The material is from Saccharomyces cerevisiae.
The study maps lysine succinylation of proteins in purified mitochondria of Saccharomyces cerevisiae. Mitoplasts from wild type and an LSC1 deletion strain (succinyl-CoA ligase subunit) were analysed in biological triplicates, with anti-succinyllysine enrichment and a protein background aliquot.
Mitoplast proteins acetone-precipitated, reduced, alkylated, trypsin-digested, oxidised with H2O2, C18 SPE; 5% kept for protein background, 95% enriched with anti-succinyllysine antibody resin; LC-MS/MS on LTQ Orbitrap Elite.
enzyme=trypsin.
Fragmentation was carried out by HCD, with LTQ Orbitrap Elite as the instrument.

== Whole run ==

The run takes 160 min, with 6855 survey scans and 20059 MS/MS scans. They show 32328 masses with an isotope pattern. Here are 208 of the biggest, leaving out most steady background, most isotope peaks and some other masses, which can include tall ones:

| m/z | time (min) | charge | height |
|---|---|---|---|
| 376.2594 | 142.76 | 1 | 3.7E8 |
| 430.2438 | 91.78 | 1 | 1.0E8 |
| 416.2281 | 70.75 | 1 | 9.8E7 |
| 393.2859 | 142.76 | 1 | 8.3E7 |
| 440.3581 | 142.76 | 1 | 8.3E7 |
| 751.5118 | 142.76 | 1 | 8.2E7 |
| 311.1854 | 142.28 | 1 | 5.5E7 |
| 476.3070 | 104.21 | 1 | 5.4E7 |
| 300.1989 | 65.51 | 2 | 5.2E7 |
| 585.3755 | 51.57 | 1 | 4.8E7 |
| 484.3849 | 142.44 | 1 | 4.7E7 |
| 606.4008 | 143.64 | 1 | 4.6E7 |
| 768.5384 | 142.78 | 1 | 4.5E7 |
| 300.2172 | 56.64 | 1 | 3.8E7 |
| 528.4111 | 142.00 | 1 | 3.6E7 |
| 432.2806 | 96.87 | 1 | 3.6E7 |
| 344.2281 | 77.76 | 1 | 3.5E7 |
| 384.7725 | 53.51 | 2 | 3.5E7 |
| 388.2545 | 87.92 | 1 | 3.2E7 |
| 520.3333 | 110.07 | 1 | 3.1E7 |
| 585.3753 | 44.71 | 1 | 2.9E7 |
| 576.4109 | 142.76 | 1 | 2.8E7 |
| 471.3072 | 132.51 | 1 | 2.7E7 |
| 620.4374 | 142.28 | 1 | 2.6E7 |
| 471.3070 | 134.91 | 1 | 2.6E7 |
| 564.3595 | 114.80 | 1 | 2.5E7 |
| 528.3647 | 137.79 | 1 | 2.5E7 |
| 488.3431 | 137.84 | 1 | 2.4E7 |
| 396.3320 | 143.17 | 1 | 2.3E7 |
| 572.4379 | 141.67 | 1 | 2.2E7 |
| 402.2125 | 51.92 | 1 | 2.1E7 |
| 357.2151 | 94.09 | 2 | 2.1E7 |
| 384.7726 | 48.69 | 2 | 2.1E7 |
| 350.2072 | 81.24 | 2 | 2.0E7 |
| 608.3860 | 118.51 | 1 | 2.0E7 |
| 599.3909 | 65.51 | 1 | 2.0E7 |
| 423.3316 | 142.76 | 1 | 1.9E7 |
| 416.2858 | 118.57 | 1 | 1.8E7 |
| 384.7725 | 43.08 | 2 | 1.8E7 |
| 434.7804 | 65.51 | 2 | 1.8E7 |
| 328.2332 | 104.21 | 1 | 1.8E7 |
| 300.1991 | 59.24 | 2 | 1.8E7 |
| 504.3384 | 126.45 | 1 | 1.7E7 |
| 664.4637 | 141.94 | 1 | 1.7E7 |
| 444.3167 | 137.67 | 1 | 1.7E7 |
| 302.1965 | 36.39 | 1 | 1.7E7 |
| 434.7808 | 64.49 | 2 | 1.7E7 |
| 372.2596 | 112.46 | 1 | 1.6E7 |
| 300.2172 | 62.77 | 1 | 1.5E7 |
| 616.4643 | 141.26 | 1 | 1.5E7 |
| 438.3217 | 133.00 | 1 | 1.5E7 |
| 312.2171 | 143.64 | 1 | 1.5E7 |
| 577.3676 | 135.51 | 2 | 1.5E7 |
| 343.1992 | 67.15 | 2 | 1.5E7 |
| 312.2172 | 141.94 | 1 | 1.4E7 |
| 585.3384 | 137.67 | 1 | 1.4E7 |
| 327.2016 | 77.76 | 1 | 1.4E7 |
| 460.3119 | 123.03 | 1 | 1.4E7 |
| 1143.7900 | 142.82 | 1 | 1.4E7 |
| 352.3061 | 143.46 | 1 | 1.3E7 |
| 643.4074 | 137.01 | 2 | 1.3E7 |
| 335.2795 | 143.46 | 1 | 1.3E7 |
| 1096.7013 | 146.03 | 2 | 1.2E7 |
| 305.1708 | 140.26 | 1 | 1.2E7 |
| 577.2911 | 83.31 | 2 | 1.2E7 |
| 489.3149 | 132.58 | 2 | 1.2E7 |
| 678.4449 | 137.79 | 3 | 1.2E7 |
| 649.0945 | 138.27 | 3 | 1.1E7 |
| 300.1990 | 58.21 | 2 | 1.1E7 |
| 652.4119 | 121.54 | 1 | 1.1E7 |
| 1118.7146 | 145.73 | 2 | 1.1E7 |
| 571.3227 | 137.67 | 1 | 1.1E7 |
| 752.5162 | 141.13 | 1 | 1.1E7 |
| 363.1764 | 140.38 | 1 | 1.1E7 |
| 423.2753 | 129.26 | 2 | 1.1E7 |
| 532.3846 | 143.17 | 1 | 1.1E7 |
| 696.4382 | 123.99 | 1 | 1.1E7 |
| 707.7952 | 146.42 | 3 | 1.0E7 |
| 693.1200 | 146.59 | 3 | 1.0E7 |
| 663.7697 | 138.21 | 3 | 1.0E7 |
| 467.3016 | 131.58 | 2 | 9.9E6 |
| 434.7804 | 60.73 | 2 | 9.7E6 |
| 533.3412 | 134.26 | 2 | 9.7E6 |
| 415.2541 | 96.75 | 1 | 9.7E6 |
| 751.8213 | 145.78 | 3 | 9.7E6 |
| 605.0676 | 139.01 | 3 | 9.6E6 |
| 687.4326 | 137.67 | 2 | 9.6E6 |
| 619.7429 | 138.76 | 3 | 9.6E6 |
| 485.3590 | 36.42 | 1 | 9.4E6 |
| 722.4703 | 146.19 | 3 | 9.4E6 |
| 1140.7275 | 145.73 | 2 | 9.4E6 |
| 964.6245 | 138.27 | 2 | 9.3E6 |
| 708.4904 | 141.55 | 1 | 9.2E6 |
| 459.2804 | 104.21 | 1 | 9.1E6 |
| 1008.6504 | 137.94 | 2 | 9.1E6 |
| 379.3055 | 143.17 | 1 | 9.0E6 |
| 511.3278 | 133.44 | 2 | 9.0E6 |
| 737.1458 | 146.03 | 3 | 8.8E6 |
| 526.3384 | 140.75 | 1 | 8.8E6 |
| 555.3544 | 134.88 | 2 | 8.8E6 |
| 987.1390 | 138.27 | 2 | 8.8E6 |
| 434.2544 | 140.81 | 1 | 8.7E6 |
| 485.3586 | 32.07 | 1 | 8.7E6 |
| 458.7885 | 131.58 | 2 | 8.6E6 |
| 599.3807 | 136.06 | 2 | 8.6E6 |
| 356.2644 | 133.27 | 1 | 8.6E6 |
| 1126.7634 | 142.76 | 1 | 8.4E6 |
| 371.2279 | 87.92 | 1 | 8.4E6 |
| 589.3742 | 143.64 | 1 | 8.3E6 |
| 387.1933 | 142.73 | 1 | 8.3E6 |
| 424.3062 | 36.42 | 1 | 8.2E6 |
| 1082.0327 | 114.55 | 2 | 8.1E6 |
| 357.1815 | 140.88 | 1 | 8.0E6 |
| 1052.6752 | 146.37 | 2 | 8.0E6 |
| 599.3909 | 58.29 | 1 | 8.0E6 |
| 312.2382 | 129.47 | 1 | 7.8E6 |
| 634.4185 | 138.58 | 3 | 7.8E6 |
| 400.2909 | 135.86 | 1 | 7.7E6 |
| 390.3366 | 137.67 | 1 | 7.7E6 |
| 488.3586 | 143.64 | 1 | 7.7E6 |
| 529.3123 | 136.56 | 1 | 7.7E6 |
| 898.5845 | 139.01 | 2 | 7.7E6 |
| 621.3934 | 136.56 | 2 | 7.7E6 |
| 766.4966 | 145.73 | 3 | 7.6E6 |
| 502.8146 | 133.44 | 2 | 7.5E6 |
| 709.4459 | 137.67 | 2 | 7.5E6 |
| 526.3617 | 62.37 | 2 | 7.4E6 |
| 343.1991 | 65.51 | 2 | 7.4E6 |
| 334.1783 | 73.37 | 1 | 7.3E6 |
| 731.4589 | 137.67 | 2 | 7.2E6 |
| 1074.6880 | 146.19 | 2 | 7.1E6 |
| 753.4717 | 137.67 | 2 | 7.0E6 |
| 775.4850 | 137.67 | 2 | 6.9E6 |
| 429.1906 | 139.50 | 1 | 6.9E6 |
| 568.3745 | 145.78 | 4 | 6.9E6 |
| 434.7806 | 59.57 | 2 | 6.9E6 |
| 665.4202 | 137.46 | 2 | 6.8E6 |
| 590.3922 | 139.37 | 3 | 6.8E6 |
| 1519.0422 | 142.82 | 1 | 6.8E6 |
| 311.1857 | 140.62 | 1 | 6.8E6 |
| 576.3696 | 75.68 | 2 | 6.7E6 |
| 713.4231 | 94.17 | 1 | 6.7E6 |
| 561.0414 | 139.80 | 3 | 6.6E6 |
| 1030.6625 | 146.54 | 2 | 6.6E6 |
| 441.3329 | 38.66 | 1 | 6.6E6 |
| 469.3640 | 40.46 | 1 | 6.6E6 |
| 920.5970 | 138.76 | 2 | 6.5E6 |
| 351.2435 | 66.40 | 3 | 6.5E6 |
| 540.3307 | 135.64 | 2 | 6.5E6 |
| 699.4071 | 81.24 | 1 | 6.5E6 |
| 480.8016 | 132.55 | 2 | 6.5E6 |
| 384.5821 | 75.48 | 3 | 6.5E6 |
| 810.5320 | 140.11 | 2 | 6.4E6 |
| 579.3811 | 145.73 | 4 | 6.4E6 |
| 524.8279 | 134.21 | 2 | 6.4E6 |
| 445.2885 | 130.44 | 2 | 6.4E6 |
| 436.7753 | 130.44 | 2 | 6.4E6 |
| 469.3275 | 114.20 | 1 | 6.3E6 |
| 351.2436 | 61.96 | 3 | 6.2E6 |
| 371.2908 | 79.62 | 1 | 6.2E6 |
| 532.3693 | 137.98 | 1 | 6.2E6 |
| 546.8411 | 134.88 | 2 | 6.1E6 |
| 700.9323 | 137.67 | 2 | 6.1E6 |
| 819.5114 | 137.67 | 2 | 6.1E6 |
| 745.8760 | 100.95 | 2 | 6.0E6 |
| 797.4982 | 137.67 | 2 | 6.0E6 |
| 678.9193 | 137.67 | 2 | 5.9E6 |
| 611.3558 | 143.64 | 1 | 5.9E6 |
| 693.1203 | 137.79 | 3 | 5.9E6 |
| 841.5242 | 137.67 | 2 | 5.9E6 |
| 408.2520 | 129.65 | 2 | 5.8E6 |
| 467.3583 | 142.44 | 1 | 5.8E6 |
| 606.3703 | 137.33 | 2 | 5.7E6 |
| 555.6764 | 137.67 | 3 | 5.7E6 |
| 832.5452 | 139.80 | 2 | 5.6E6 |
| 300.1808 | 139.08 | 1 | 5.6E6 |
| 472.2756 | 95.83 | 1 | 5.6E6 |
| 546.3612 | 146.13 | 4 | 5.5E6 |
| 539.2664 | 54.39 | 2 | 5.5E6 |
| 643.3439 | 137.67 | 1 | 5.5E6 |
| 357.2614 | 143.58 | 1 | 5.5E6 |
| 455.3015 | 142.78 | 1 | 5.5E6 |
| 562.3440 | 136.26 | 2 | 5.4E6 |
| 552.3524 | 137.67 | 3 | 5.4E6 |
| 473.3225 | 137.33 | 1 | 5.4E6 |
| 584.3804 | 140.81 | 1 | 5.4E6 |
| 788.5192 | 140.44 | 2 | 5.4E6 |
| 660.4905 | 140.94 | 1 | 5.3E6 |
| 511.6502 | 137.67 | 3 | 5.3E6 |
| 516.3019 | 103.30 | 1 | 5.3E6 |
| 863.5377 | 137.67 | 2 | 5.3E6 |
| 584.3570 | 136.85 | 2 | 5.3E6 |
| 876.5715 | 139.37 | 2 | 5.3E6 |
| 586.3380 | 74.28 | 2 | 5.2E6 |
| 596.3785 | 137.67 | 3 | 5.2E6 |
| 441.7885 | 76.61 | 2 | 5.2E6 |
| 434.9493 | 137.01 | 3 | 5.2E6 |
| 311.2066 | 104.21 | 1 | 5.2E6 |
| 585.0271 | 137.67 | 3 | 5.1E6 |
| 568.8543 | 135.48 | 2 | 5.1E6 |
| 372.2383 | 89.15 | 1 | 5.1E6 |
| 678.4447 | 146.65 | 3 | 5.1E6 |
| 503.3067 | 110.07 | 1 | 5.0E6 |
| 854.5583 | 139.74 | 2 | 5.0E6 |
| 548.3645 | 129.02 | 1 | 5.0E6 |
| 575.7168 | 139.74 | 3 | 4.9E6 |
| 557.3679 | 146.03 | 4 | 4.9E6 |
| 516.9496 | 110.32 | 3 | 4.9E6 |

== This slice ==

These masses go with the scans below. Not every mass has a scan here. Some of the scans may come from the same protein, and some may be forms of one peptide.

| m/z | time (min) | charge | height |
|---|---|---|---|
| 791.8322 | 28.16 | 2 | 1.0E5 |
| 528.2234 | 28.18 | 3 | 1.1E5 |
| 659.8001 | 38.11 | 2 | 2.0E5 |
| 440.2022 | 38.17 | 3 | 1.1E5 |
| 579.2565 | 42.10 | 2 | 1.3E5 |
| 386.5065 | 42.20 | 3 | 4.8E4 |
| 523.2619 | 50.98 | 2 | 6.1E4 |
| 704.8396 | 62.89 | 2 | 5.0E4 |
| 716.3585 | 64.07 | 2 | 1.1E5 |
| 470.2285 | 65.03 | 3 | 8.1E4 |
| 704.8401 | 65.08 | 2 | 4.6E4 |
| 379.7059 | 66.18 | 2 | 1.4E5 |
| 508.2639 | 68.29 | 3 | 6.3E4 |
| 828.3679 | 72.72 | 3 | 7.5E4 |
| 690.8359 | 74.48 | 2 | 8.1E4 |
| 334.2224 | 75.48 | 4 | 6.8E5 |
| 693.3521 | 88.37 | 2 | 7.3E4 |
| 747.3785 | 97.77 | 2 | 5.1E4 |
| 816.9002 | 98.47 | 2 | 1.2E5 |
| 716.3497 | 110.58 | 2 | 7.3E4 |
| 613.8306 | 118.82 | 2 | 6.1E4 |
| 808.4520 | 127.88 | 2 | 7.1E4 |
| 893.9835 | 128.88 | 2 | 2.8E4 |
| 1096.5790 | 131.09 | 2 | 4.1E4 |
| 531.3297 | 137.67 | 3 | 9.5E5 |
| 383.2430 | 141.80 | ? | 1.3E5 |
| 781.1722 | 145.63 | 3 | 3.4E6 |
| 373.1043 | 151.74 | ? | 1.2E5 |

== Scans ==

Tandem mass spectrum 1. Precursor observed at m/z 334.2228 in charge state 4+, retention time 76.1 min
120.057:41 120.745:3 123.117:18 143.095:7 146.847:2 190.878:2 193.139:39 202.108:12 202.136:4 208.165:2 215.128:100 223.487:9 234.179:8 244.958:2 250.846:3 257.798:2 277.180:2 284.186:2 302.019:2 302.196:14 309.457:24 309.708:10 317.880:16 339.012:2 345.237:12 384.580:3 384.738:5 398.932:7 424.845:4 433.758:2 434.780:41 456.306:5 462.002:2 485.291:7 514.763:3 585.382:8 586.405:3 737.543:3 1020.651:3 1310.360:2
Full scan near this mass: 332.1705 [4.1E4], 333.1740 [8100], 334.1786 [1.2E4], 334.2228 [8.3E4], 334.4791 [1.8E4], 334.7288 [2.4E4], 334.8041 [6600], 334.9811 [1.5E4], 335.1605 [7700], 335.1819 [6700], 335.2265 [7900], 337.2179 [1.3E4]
Peptide: not identified

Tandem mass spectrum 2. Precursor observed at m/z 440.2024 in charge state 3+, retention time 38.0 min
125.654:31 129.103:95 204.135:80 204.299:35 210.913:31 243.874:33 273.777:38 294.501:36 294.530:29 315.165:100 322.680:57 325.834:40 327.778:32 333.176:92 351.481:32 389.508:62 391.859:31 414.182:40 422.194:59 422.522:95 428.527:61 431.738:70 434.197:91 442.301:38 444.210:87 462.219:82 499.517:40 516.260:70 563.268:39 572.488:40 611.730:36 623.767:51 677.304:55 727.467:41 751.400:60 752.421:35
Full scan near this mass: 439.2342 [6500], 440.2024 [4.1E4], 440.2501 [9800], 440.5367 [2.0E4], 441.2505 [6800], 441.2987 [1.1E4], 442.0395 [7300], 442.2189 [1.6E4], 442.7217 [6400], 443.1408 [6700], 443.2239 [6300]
Peptide: EHFK[Succinyl]NTEEGK
Match confidence: very strong, 99%
Explained peaks:
129.103  y1-18
204.135  y2
315.165  y3-18
333.176  y3
414.182  b3
434.197  precursor-18(3+)
444.210  y4-18
462.219  y4
563.268  y5
677.304  y6

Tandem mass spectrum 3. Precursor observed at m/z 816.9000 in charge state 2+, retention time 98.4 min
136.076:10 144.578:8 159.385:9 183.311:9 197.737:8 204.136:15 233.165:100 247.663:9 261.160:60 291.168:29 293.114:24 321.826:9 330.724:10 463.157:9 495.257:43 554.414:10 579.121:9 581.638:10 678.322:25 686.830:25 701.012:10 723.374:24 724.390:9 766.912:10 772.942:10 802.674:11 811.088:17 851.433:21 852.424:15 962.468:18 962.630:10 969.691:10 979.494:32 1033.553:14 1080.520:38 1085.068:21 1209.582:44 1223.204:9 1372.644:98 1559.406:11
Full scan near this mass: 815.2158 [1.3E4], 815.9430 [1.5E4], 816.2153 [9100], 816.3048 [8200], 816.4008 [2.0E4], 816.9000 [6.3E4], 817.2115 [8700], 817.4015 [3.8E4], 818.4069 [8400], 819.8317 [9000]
Peptide: FIYETQQK[Succinyl]GFSGK
Match confidence: very strong, 99%
Explained peaks:
136.076  imm. Y
204.136  y2
233.165  a2
261.160  b2
291.168  y3
293.114  YE internal
495.257  y5
678.322  y11-17(2+)
686.830  y11(2+)
723.374  y6
851.433  y7
962.468  y8-17
979.494  y8
1080.520  y9
1209.582  y10
1372.644  y11

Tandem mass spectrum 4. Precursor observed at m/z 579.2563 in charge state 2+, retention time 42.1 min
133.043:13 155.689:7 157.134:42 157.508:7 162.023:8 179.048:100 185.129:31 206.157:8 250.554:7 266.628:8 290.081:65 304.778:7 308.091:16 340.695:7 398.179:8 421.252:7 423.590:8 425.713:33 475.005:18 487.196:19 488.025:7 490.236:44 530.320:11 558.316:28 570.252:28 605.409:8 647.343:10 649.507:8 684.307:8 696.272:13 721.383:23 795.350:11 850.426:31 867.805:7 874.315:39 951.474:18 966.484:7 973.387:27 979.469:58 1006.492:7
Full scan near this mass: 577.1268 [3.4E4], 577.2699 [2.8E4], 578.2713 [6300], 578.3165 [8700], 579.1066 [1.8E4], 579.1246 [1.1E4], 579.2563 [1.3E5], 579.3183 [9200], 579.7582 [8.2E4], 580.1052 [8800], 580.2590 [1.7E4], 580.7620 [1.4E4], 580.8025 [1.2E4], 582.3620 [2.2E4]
Peptide: ALVHHYEEC[Carbamidomethyl]
Match confidence: very strong, 99%
Explained peaks:
133.043  imm. C(cam)
157.134  a2
179.048  y1
185.129  b2
290.081  y2-18
308.091  y2
421.252  b4
425.713  b7(2+)
487.196  y7(2+)
490.236  b8(2+)
530.320  a5
558.316  b5
570.252  precursor-18(2+)
721.383  b6
850.426  b7
874.315  y6
951.474  a8
973.387  y7
979.469  b8

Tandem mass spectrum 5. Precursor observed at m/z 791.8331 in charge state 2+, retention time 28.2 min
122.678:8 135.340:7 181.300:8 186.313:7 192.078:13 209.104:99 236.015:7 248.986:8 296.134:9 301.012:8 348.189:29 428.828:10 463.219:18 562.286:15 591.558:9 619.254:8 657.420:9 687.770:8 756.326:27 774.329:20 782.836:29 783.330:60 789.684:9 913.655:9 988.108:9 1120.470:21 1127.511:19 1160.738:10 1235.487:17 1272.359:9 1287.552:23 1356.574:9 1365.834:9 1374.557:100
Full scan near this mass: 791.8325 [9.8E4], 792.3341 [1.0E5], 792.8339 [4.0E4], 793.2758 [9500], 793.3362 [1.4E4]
Peptide: AHSC[Carbamidomethyl]NNSSYVDSNK
Match confidence: very strong, 99%
Explained peaks:
209.104  b2
296.134  b3
348.189  y3
463.219  y4
562.286  y5
687.770  y12(2+)
756.326  y13(2+)
782.836  precursor-18(2+)
783.330  precursor-17(2+)
1120.470  b10
1127.511  y10
1235.487  b11
1287.552  y11
1356.574  y12-18
1374.557  y12

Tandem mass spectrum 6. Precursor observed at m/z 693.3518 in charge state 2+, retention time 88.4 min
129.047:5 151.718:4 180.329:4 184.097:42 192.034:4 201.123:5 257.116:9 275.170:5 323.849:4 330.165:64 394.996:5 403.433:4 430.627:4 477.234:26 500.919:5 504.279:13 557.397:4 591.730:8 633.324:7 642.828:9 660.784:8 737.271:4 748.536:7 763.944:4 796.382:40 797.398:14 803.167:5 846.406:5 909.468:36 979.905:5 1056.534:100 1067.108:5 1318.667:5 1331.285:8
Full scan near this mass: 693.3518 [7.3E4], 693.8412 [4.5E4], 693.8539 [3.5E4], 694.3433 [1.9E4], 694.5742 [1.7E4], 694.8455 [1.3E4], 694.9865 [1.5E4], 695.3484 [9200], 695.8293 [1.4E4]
Peptide: TK[Succinyl]FIYETQQK
Match confidence: very strong, 99%
Explained peaks:
275.170  y2
330.165  b2
477.234  b3
504.279  y4
633.324  y5
642.828  y9(2+)
796.382  y6
909.468  y7
1056.534  y8

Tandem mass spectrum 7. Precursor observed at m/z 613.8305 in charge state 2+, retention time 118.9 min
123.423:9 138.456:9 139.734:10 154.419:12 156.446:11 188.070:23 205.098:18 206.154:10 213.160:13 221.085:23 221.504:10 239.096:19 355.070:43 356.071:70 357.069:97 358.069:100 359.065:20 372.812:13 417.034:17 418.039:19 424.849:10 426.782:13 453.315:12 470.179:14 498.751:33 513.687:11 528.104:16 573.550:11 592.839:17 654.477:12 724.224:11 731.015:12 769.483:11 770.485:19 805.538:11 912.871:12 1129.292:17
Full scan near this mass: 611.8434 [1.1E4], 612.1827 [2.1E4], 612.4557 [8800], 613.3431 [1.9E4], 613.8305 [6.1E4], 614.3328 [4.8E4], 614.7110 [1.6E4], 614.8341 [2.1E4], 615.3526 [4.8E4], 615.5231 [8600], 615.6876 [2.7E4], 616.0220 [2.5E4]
Peptide: not identified

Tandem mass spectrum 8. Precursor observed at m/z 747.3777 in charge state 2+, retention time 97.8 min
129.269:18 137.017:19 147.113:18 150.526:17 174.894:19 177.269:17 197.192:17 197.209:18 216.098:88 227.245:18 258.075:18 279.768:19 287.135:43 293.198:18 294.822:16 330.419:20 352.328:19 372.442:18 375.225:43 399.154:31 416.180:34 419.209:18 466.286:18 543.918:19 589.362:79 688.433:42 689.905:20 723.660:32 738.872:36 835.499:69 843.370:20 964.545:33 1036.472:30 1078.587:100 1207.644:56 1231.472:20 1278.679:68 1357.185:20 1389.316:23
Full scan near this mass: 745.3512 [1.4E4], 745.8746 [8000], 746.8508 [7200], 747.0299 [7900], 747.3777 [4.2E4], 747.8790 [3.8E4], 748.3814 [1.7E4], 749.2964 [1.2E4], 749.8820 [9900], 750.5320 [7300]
Peptide: TNAENEFVTIK[Succinyl]K
Match confidence: strong, 85%
Alternatives: TNAENEFVTIKK[Succinyl], very weak, 15%
Explained peaks (first sequence):
147.113  y1
216.098  b2
287.135  b3
375.225  y2
399.154  b4-17
416.180  b4
589.362  y4
688.433  y5
738.872  precursor-17(2+)
835.499  y6
964.545  y7
1078.587  y8
1207.644  y9
1278.679  y10

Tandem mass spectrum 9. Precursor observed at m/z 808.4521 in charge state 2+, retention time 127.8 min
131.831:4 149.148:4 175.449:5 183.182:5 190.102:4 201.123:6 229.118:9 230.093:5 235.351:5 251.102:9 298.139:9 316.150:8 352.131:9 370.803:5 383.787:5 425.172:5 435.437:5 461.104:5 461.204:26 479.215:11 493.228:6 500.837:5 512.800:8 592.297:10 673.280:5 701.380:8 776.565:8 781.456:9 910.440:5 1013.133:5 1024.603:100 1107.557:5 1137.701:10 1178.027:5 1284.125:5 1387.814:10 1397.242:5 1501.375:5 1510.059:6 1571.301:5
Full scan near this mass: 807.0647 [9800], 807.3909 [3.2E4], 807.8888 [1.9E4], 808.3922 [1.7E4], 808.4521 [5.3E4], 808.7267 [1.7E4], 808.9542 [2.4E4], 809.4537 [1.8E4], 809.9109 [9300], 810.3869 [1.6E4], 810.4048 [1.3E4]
Peptide: EVSYIPLLAIDASPK
Match confidence: strong, 90%
Explained peaks:
201.123  a2
229.118  b2
251.102  SY internal
298.139  b3-18
316.150  b3
461.204  b4-18
479.215  b4
512.800  y10(2+)
592.297  b5
701.380  y7
1024.603  y10
1137.701  y11

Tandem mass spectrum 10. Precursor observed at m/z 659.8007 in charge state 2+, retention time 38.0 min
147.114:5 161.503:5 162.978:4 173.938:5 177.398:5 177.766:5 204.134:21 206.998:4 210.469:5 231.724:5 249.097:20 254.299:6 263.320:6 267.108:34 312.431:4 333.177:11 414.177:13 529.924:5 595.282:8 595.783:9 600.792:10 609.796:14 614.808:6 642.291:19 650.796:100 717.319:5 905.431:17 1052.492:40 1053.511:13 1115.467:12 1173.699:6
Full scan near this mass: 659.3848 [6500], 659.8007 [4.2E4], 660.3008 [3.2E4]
The same neutral mass as scan 2, at another charge and at about the same time. Recurring here: scan 2's b3, y2 and y3.
Peptide: EHFK[Succinyl]NTEEGK
Match confidence: very strong, 99%
Explained peaks:
147.114  y1
204.134  y2
249.097  b2-18
267.108  b2
333.177  y3
414.177  b3
595.282  y9(2+)
595.783  y9(2+) M+1
642.291  b4
650.796  precursor-18(2+)
905.431  y7
1052.492  y8
1115.467  b8

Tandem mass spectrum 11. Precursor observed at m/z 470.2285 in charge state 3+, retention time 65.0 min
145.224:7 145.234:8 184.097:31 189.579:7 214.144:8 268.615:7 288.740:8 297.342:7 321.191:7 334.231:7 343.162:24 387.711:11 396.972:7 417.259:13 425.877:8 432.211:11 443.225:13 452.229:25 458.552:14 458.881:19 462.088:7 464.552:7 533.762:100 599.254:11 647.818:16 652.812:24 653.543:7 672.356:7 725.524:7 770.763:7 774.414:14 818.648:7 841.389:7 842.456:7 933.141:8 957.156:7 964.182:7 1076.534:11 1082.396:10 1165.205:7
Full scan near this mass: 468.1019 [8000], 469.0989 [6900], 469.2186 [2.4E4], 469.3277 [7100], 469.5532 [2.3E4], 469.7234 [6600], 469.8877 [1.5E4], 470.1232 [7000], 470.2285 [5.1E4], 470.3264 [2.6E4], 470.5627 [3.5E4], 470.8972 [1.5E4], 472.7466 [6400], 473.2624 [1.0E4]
Peptide: NK[Succinyl]YEDEINKR
Match confidence: very strong, 99%
Explained peaks:
321.191  y5-18(2+)
343.162  b2
387.711  y6(2+)
417.259  y3
443.225  y7-18(2+)
452.229  y7(2+)
464.552  precursor-17(3+)
533.762  y8(2+)
647.818  y9(2+)
774.414  y6

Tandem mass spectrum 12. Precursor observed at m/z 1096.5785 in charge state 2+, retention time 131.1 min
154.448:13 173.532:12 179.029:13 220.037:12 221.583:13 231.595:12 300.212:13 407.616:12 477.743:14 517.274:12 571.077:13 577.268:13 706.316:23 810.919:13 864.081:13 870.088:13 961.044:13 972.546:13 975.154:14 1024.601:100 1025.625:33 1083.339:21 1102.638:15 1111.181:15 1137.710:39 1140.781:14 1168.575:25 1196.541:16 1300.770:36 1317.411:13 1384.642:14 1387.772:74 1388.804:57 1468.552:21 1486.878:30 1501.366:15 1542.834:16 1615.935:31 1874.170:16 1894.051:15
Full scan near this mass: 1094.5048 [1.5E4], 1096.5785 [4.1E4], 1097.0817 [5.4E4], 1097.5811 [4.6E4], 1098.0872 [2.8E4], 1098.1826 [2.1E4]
Relative to scan 9, the neutral mass is about 576.25 Da heavier. The peaks in common include that scan's y10 and y11. Shifted by that mass: that scan's b5 to 1168.575 (b10 here).
Peptide: GFSGK[Succinyl]EVSYIPLLAIDASPK
Match confidence: strong, 90%
Explained peaks:
517.274  y5
577.268  b5
706.316  b6
1024.601  y10
1137.710  y11
1168.575  b10
1300.770  y12
1387.772  y13
1486.878  y14
1615.935  y15

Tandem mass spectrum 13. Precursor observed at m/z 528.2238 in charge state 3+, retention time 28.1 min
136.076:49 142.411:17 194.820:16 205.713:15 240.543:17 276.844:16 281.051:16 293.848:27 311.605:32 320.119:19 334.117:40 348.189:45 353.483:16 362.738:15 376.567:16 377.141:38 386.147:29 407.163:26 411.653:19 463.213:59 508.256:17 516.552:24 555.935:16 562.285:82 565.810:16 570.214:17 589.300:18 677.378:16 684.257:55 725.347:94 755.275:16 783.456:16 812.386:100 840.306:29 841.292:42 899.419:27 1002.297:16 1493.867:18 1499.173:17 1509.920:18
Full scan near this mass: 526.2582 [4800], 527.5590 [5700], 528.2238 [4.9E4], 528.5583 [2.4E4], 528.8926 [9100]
The same neutral mass as scan 5, in a different charge state and at about the same time. Recurring here: scan 5's y3, y4 and y5.
Peptide: AHSC[Carbamidomethyl]NNSSYVDSNK
Match confidence: very strong, 99%
Explained peaks:
136.076  imm. Y
334.117  b6-17(2+)
348.189  y3
377.141  b7-18(2+)
386.147  b7(2+)
463.213  y4
562.285  y5
570.214  b5
684.257  b6
725.347  y6
812.386  y7
840.306  b8-18
841.292  b8-17
899.419  y8

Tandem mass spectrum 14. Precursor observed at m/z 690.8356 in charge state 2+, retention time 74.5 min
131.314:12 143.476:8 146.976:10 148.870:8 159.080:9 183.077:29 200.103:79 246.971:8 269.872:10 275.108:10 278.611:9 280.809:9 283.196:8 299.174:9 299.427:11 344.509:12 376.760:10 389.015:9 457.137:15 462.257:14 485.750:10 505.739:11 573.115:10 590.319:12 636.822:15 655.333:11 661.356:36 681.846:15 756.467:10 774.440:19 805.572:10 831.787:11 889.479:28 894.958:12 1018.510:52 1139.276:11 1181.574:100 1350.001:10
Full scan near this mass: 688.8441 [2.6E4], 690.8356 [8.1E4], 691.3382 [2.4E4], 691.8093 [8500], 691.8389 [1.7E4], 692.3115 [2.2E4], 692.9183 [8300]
Peptide: AQYEDIAQK[Succinyl]SK
Match confidence: weak, 60%
Alternatives: AQYEDIAQKSK[Succinyl], weak, 40%
Explained peaks (first sequence):
183.077  b2-17
200.103  b2
462.257  y3
590.319  y4
661.356  y5
774.440  y6
889.479  y7
1018.510  y8
1181.574  y9

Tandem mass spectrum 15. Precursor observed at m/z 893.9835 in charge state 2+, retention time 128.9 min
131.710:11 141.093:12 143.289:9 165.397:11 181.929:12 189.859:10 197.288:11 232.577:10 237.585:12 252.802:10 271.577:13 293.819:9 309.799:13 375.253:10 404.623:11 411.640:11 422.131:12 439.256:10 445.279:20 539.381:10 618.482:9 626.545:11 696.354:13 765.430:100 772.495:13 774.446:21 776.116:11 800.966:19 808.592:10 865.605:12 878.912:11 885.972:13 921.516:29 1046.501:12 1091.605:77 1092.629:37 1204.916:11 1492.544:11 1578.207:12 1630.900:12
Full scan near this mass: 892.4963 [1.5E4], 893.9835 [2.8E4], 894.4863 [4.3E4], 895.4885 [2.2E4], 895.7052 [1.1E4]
Peptide: EGAPLK[Succinyl]GLFSIEGLQK
Match confidence: strong, 90%
Explained peaks:
439.256  PLK[Succinyl] internal
445.279  y4
696.354  b6
765.430  y13(2+)
774.446  y7
800.966  y14(2+)
921.516  y8
1091.605  y10

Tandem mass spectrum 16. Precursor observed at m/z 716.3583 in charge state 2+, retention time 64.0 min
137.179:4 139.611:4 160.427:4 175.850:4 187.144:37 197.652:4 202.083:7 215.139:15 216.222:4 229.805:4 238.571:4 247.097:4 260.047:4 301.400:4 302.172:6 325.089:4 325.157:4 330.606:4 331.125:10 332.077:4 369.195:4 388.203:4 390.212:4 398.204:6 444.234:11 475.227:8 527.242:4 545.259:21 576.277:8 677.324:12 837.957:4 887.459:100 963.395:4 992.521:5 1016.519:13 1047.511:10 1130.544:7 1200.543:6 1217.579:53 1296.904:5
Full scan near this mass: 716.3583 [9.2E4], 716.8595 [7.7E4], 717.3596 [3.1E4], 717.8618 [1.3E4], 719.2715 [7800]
Peptide: TISNEPLTTGNER
Match confidence: very strong, 99%
Explained peaks:
187.144  a2
202.083  SN internal
215.139  b2
302.172  b3
331.125  SNE internal
398.204  b4-18
444.234  y8(2+)
475.227  y4
545.259  b5
576.277  y5
677.324  y6
887.459  y8
1130.544  y10
1200.543  y11-17
1217.579  y11

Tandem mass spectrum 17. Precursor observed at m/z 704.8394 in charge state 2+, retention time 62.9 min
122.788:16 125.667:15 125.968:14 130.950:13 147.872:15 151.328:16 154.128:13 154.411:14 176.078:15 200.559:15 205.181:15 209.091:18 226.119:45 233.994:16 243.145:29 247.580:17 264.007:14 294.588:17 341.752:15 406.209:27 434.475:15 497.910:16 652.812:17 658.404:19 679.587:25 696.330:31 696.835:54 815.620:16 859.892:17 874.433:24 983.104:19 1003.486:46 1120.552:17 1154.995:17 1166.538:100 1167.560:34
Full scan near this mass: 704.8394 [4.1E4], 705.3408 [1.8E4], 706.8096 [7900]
Peptide: NKYEDEINK[Succinyl]R
Match confidence: strong, 90%
Explained peaks:
226.119  b2-17
243.145  b2
406.209  b3
696.330  precursor-17(2+)
874.433  y6
1003.486  y7
1166.538  y8

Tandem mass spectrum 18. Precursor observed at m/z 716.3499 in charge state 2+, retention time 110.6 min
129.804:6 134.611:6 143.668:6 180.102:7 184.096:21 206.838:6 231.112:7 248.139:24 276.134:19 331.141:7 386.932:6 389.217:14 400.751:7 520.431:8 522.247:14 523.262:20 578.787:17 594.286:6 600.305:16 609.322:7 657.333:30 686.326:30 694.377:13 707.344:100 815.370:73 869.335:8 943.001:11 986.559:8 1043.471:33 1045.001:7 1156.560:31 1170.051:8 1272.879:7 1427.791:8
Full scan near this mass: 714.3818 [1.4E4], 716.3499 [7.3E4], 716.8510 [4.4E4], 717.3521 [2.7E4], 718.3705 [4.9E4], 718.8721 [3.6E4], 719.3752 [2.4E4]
Peptide: not identified

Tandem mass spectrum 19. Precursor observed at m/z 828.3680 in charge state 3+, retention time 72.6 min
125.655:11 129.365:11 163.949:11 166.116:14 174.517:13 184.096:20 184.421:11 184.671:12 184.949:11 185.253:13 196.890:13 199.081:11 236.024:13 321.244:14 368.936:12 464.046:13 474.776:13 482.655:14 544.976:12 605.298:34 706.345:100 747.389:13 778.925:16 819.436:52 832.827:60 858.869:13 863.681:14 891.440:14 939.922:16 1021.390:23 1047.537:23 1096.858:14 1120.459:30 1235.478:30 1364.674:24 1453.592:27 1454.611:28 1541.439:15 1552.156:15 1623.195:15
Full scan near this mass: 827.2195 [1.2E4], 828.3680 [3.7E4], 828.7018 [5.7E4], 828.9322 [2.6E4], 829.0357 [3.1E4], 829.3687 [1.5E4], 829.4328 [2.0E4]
Peptide: AHSC[Carbamidomethyl]NNSSYVDSNK[Succinyl]ITQGSGTR
Match confidence: strong, 90%
Explained peaks:
605.298  y6
706.345  y7
819.436  y8
832.827  b14(2+)
1021.390  b9
1047.537  y9
1120.459  b10
1235.478  b11

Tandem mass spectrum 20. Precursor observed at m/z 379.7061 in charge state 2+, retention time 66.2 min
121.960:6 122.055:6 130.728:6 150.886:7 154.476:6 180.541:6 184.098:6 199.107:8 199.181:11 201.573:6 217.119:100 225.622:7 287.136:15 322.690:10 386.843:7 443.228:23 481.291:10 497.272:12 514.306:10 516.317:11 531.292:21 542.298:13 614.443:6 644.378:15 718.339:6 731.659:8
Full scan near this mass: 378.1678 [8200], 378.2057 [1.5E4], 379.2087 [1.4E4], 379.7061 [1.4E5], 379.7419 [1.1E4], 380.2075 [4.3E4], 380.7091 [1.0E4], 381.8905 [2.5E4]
Peptide: TGQVGVPT
Match confidence: weak, 45%
Explained peaks:
199.107  y2-18
217.119  y2
287.136  b3
443.228  b5
542.298  b6

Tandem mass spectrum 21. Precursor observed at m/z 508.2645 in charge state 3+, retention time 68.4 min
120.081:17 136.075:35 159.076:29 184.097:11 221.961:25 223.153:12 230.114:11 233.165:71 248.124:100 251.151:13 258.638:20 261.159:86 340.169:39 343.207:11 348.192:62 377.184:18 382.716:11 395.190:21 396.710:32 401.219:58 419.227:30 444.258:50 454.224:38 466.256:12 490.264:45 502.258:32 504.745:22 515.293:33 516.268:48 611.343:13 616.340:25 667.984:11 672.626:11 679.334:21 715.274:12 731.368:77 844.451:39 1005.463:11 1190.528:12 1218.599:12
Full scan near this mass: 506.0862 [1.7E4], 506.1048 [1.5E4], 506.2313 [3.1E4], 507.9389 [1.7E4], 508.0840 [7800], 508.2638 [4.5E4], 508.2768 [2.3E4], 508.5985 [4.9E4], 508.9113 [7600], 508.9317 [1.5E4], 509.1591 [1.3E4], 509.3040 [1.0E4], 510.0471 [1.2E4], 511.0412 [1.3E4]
Peptide: HLQHYLDTATAPR
Match confidence: very strong, 99%
Explained peaks:
136.075  imm. Y
223.153  a2
251.151  b2
258.638  b4(2+)
340.169  b5(2+)
343.207  y3
396.710  b6(2+)
444.258  y4
454.224  b7(2+)
502.258  precursor-18(3+)
504.745  b8(2+)
515.293  y5
516.268  b4
616.340  y6
679.334  b5
731.368  y7
844.451  y8

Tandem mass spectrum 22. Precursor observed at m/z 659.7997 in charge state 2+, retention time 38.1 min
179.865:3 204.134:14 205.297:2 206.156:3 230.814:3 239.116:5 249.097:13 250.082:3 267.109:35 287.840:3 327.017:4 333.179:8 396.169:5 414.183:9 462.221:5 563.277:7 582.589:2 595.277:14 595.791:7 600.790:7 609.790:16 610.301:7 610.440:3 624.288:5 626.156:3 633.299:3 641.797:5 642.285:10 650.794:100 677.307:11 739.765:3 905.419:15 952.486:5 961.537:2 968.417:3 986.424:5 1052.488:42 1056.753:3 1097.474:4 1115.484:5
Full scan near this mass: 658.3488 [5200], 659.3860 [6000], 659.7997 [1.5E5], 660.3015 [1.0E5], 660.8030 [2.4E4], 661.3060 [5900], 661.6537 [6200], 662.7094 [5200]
The same neutral mass as scan 2, in a different charge state and at about the same time. The peaks in common include scan 2's b3, y2, y3, y4, y5 and y6.
Peptide: EHFK[Succinyl]NTEEGK
Match confidence: very strong, 99%
Explained peaks:
204.134  y2
239.116  a2
249.097  b2-18
267.109  b2
333.179  y3
396.169  b3-18
414.183  b3
462.221  y4
563.277  y5
595.277  y9(2+)
624.288  b4-18
642.285  b4
650.794  precursor-18(2+)
677.307  y6
905.419  y7
968.417  b7-18
986.424  b7
1052.488  y8
1097.474  b8-18
1115.484  b8

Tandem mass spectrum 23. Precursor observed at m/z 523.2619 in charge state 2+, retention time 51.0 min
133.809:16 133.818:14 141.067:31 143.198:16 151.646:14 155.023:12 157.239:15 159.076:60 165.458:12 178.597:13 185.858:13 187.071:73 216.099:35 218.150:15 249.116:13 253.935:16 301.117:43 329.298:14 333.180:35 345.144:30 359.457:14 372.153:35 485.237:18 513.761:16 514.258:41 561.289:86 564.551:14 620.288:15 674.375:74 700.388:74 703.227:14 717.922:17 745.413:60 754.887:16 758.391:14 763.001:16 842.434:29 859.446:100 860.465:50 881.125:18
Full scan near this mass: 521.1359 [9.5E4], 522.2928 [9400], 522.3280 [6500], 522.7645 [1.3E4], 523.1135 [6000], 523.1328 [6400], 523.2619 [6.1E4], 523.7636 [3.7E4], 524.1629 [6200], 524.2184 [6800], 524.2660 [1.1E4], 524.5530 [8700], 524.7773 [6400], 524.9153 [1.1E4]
Peptide: GENALK[Succinyl]DAK
Match confidence: very strong, 98%
Explained peaks:
159.076  a2
187.071  b2
218.150  y2
301.117  b3
333.180  y3
372.153  b4
485.237  b5
514.258  precursor-18(2+)
561.289  y4
674.375  y5
745.413  y6
842.434  y7-17
859.446  y7

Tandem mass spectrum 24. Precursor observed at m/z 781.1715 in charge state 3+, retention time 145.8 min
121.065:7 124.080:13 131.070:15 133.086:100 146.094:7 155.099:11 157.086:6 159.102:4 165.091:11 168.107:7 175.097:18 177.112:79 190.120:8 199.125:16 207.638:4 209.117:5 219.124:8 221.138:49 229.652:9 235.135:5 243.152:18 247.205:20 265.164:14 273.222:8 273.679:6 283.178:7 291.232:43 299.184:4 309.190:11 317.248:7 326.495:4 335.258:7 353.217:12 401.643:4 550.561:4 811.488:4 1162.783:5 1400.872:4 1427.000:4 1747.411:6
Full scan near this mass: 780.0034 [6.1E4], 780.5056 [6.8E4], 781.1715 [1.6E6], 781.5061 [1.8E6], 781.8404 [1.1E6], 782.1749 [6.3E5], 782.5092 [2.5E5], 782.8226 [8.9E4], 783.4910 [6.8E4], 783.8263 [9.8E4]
Peptide: no confident match

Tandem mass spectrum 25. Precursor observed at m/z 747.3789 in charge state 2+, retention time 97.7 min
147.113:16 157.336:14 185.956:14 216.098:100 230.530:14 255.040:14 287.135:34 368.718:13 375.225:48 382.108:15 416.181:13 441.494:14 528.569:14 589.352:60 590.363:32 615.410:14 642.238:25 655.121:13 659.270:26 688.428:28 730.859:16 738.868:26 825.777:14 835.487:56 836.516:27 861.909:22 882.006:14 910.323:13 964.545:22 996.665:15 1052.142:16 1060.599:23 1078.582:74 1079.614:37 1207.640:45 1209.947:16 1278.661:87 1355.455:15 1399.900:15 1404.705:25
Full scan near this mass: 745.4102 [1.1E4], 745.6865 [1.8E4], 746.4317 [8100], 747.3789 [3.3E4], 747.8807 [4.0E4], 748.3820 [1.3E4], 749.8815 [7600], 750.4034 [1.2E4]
The same precursor as scan 8 and at about the same time. Recurring here: that scan's y2, y4, y5, y6, y7, y8, y9 and y10.
Peptide: TNAENEFVTIK[Succinyl]K
Match confidence: strong, 90%
Alternatives: TNAENEFVTIKK[Succinyl], very weak, 10%
Explained peaks (first sequence):
147.113  y1
216.098  b2
287.135  b3
375.225  y2
416.181  b4
589.352  y4
642.238  b6-17
659.270  b6
688.428  y5
738.868  precursor-17(2+)
835.487  y6
964.545  y7
1078.582  y8
1207.640  y9
1278.661  y10

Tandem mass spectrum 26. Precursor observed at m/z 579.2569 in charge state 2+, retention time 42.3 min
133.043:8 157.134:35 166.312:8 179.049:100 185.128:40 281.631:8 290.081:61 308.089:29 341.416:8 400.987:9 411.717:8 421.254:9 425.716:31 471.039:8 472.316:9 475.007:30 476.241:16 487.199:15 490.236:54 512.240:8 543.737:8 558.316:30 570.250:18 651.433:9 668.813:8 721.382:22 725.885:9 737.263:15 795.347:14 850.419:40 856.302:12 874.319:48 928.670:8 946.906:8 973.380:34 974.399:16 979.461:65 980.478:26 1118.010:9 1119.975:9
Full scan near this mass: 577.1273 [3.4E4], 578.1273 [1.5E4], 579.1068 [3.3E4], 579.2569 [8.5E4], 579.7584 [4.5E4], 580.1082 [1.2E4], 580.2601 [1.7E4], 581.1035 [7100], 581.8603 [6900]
Same precursor as scan 4 and at about the same time. The peaks in common include that scan's b7(2+), b8, b8(2+), y1, y2, y6, y7 and y7(2+).
Peptide: ALVHHYEEC[Carbamidomethyl]
Match confidence: very strong, 99%
Explained peaks:
133.043  imm. C(cam)
157.134  a2
179.049  y1
185.128  b2
290.081  y2-18
308.089  y2
421.254  b4
425.716  b7(2+)
487.199  y7(2+)
490.236  b8(2+)
543.737  y8(2+)
558.316  b5
570.250  precursor-18(2+)
721.382  b6
737.263  y5
850.419  b7
856.302  y6-18
874.319  y6
973.380  y7
979.461  b8

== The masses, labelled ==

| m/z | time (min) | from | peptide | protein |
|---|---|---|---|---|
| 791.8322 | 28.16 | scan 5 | AHSC[Carbamidomethyl]NNSSYVDSNK | NCE102 |
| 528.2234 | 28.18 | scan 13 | AHSC[Carbamidomethyl]NNSSYVDSNK | NCE102 |
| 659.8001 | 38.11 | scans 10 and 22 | EHFK[Succinyl]NTEEGK | QCR6 |
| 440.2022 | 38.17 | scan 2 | EHFK[Succinyl]NTEEGK | QCR6 |
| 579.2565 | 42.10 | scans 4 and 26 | ALVHHYEEC[Carbamidomethyl] | QCR6 |
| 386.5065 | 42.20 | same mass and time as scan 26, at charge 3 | ALVHHYEEC[Carbamidomethyl] | QCR6 |
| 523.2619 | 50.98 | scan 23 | GENALK[Succinyl]DAK | KRT1 of Homo sapiens (or a close relative), a contaminant |
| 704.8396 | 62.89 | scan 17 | NKYEDEINK[Succinyl]R | KRT1 of Homo sapiens (or a close relative), a contaminant |
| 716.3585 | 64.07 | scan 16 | TISNEPLTTGNER | MRP1 |
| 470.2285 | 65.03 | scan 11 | NK[Succinyl]YEDEINKR | KRT1 of Homo sapiens (or a close relative), a contaminant |
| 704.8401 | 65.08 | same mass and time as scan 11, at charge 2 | NK[Succinyl]YEDEINKR | KRT1 of Homo sapiens (or a close relative), a contaminant |
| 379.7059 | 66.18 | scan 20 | TGQVGVPT (only a guess) | NCE102, if the peptide is right |
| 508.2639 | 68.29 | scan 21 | HLQHYLDTATAPR | QCR6 |
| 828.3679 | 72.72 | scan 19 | AHSC[Carbamidomethyl]NNSSYVDSNK[Succinyl]ITQGSGTR | NCE102 |
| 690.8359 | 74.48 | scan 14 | AQYEDIAQK[Succinyl]SK (site uncertain) | KRT1 of Homo sapiens (or a close relative), a contaminant |
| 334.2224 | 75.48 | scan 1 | unassigned | - |
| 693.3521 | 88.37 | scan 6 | TK[Succinyl]FIYETQQK | MRP1 |
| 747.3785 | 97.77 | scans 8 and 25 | TNAENEFVTIK[Succinyl]K (site uncertain) | KRT1 of Homo sapiens (or a close relative), a contaminant |
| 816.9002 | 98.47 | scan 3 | FIYETQQK[Succinyl]GFSGK | MRP1 |
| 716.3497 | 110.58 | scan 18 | unassigned | - |
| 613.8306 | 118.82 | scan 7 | unassigned | - |
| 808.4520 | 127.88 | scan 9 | EVSYIPLLAIDASPK | MRP1 |
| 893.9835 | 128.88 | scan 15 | EGAPLK[Succinyl]GLFSIEGLQK | MRP1 |
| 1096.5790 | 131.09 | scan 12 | GFSGK[Succinyl]EVSYIPLLAIDASPK | MRP1 |
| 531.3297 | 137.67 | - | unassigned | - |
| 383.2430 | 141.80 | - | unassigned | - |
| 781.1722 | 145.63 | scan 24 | probably a PEG-type polymer or detergent, one of a series with steps of C2H4O | - |
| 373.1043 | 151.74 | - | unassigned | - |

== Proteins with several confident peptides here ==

- Scans 2, 4, 10, 21, 22 and 26: 3 peptides of Cytochrome b-c1 complex subunit 6, mitochondrial (QCR6, P00127). These scans cover residues 83-101 and 129-141 of its 147 residues.
- Scans 3, 6, 9, 12, 15 and 16: 6 peptides of Small ribosomal subunit protein mS43 (MRP1, P10662). These scans cover residues 24-39, 125-137 and 249-278 of its 321 residues.
- Scans 5, 13 and 19: 2 peptides of Non-classical export protein 2 (NCE102, Q12207). These scans cover residues 95-116 of its 173 residues. Scan 20 may belong here too.
- Scans 8, 11, 14, 17, 23 and 25: 4 peptides of Keratin, type II cytoskeletal 1 (KRT1, P04264, Homo sapiens), a common contaminant. These scans cover residues 268-289, 356-366 and 433-441 of its 644 residues.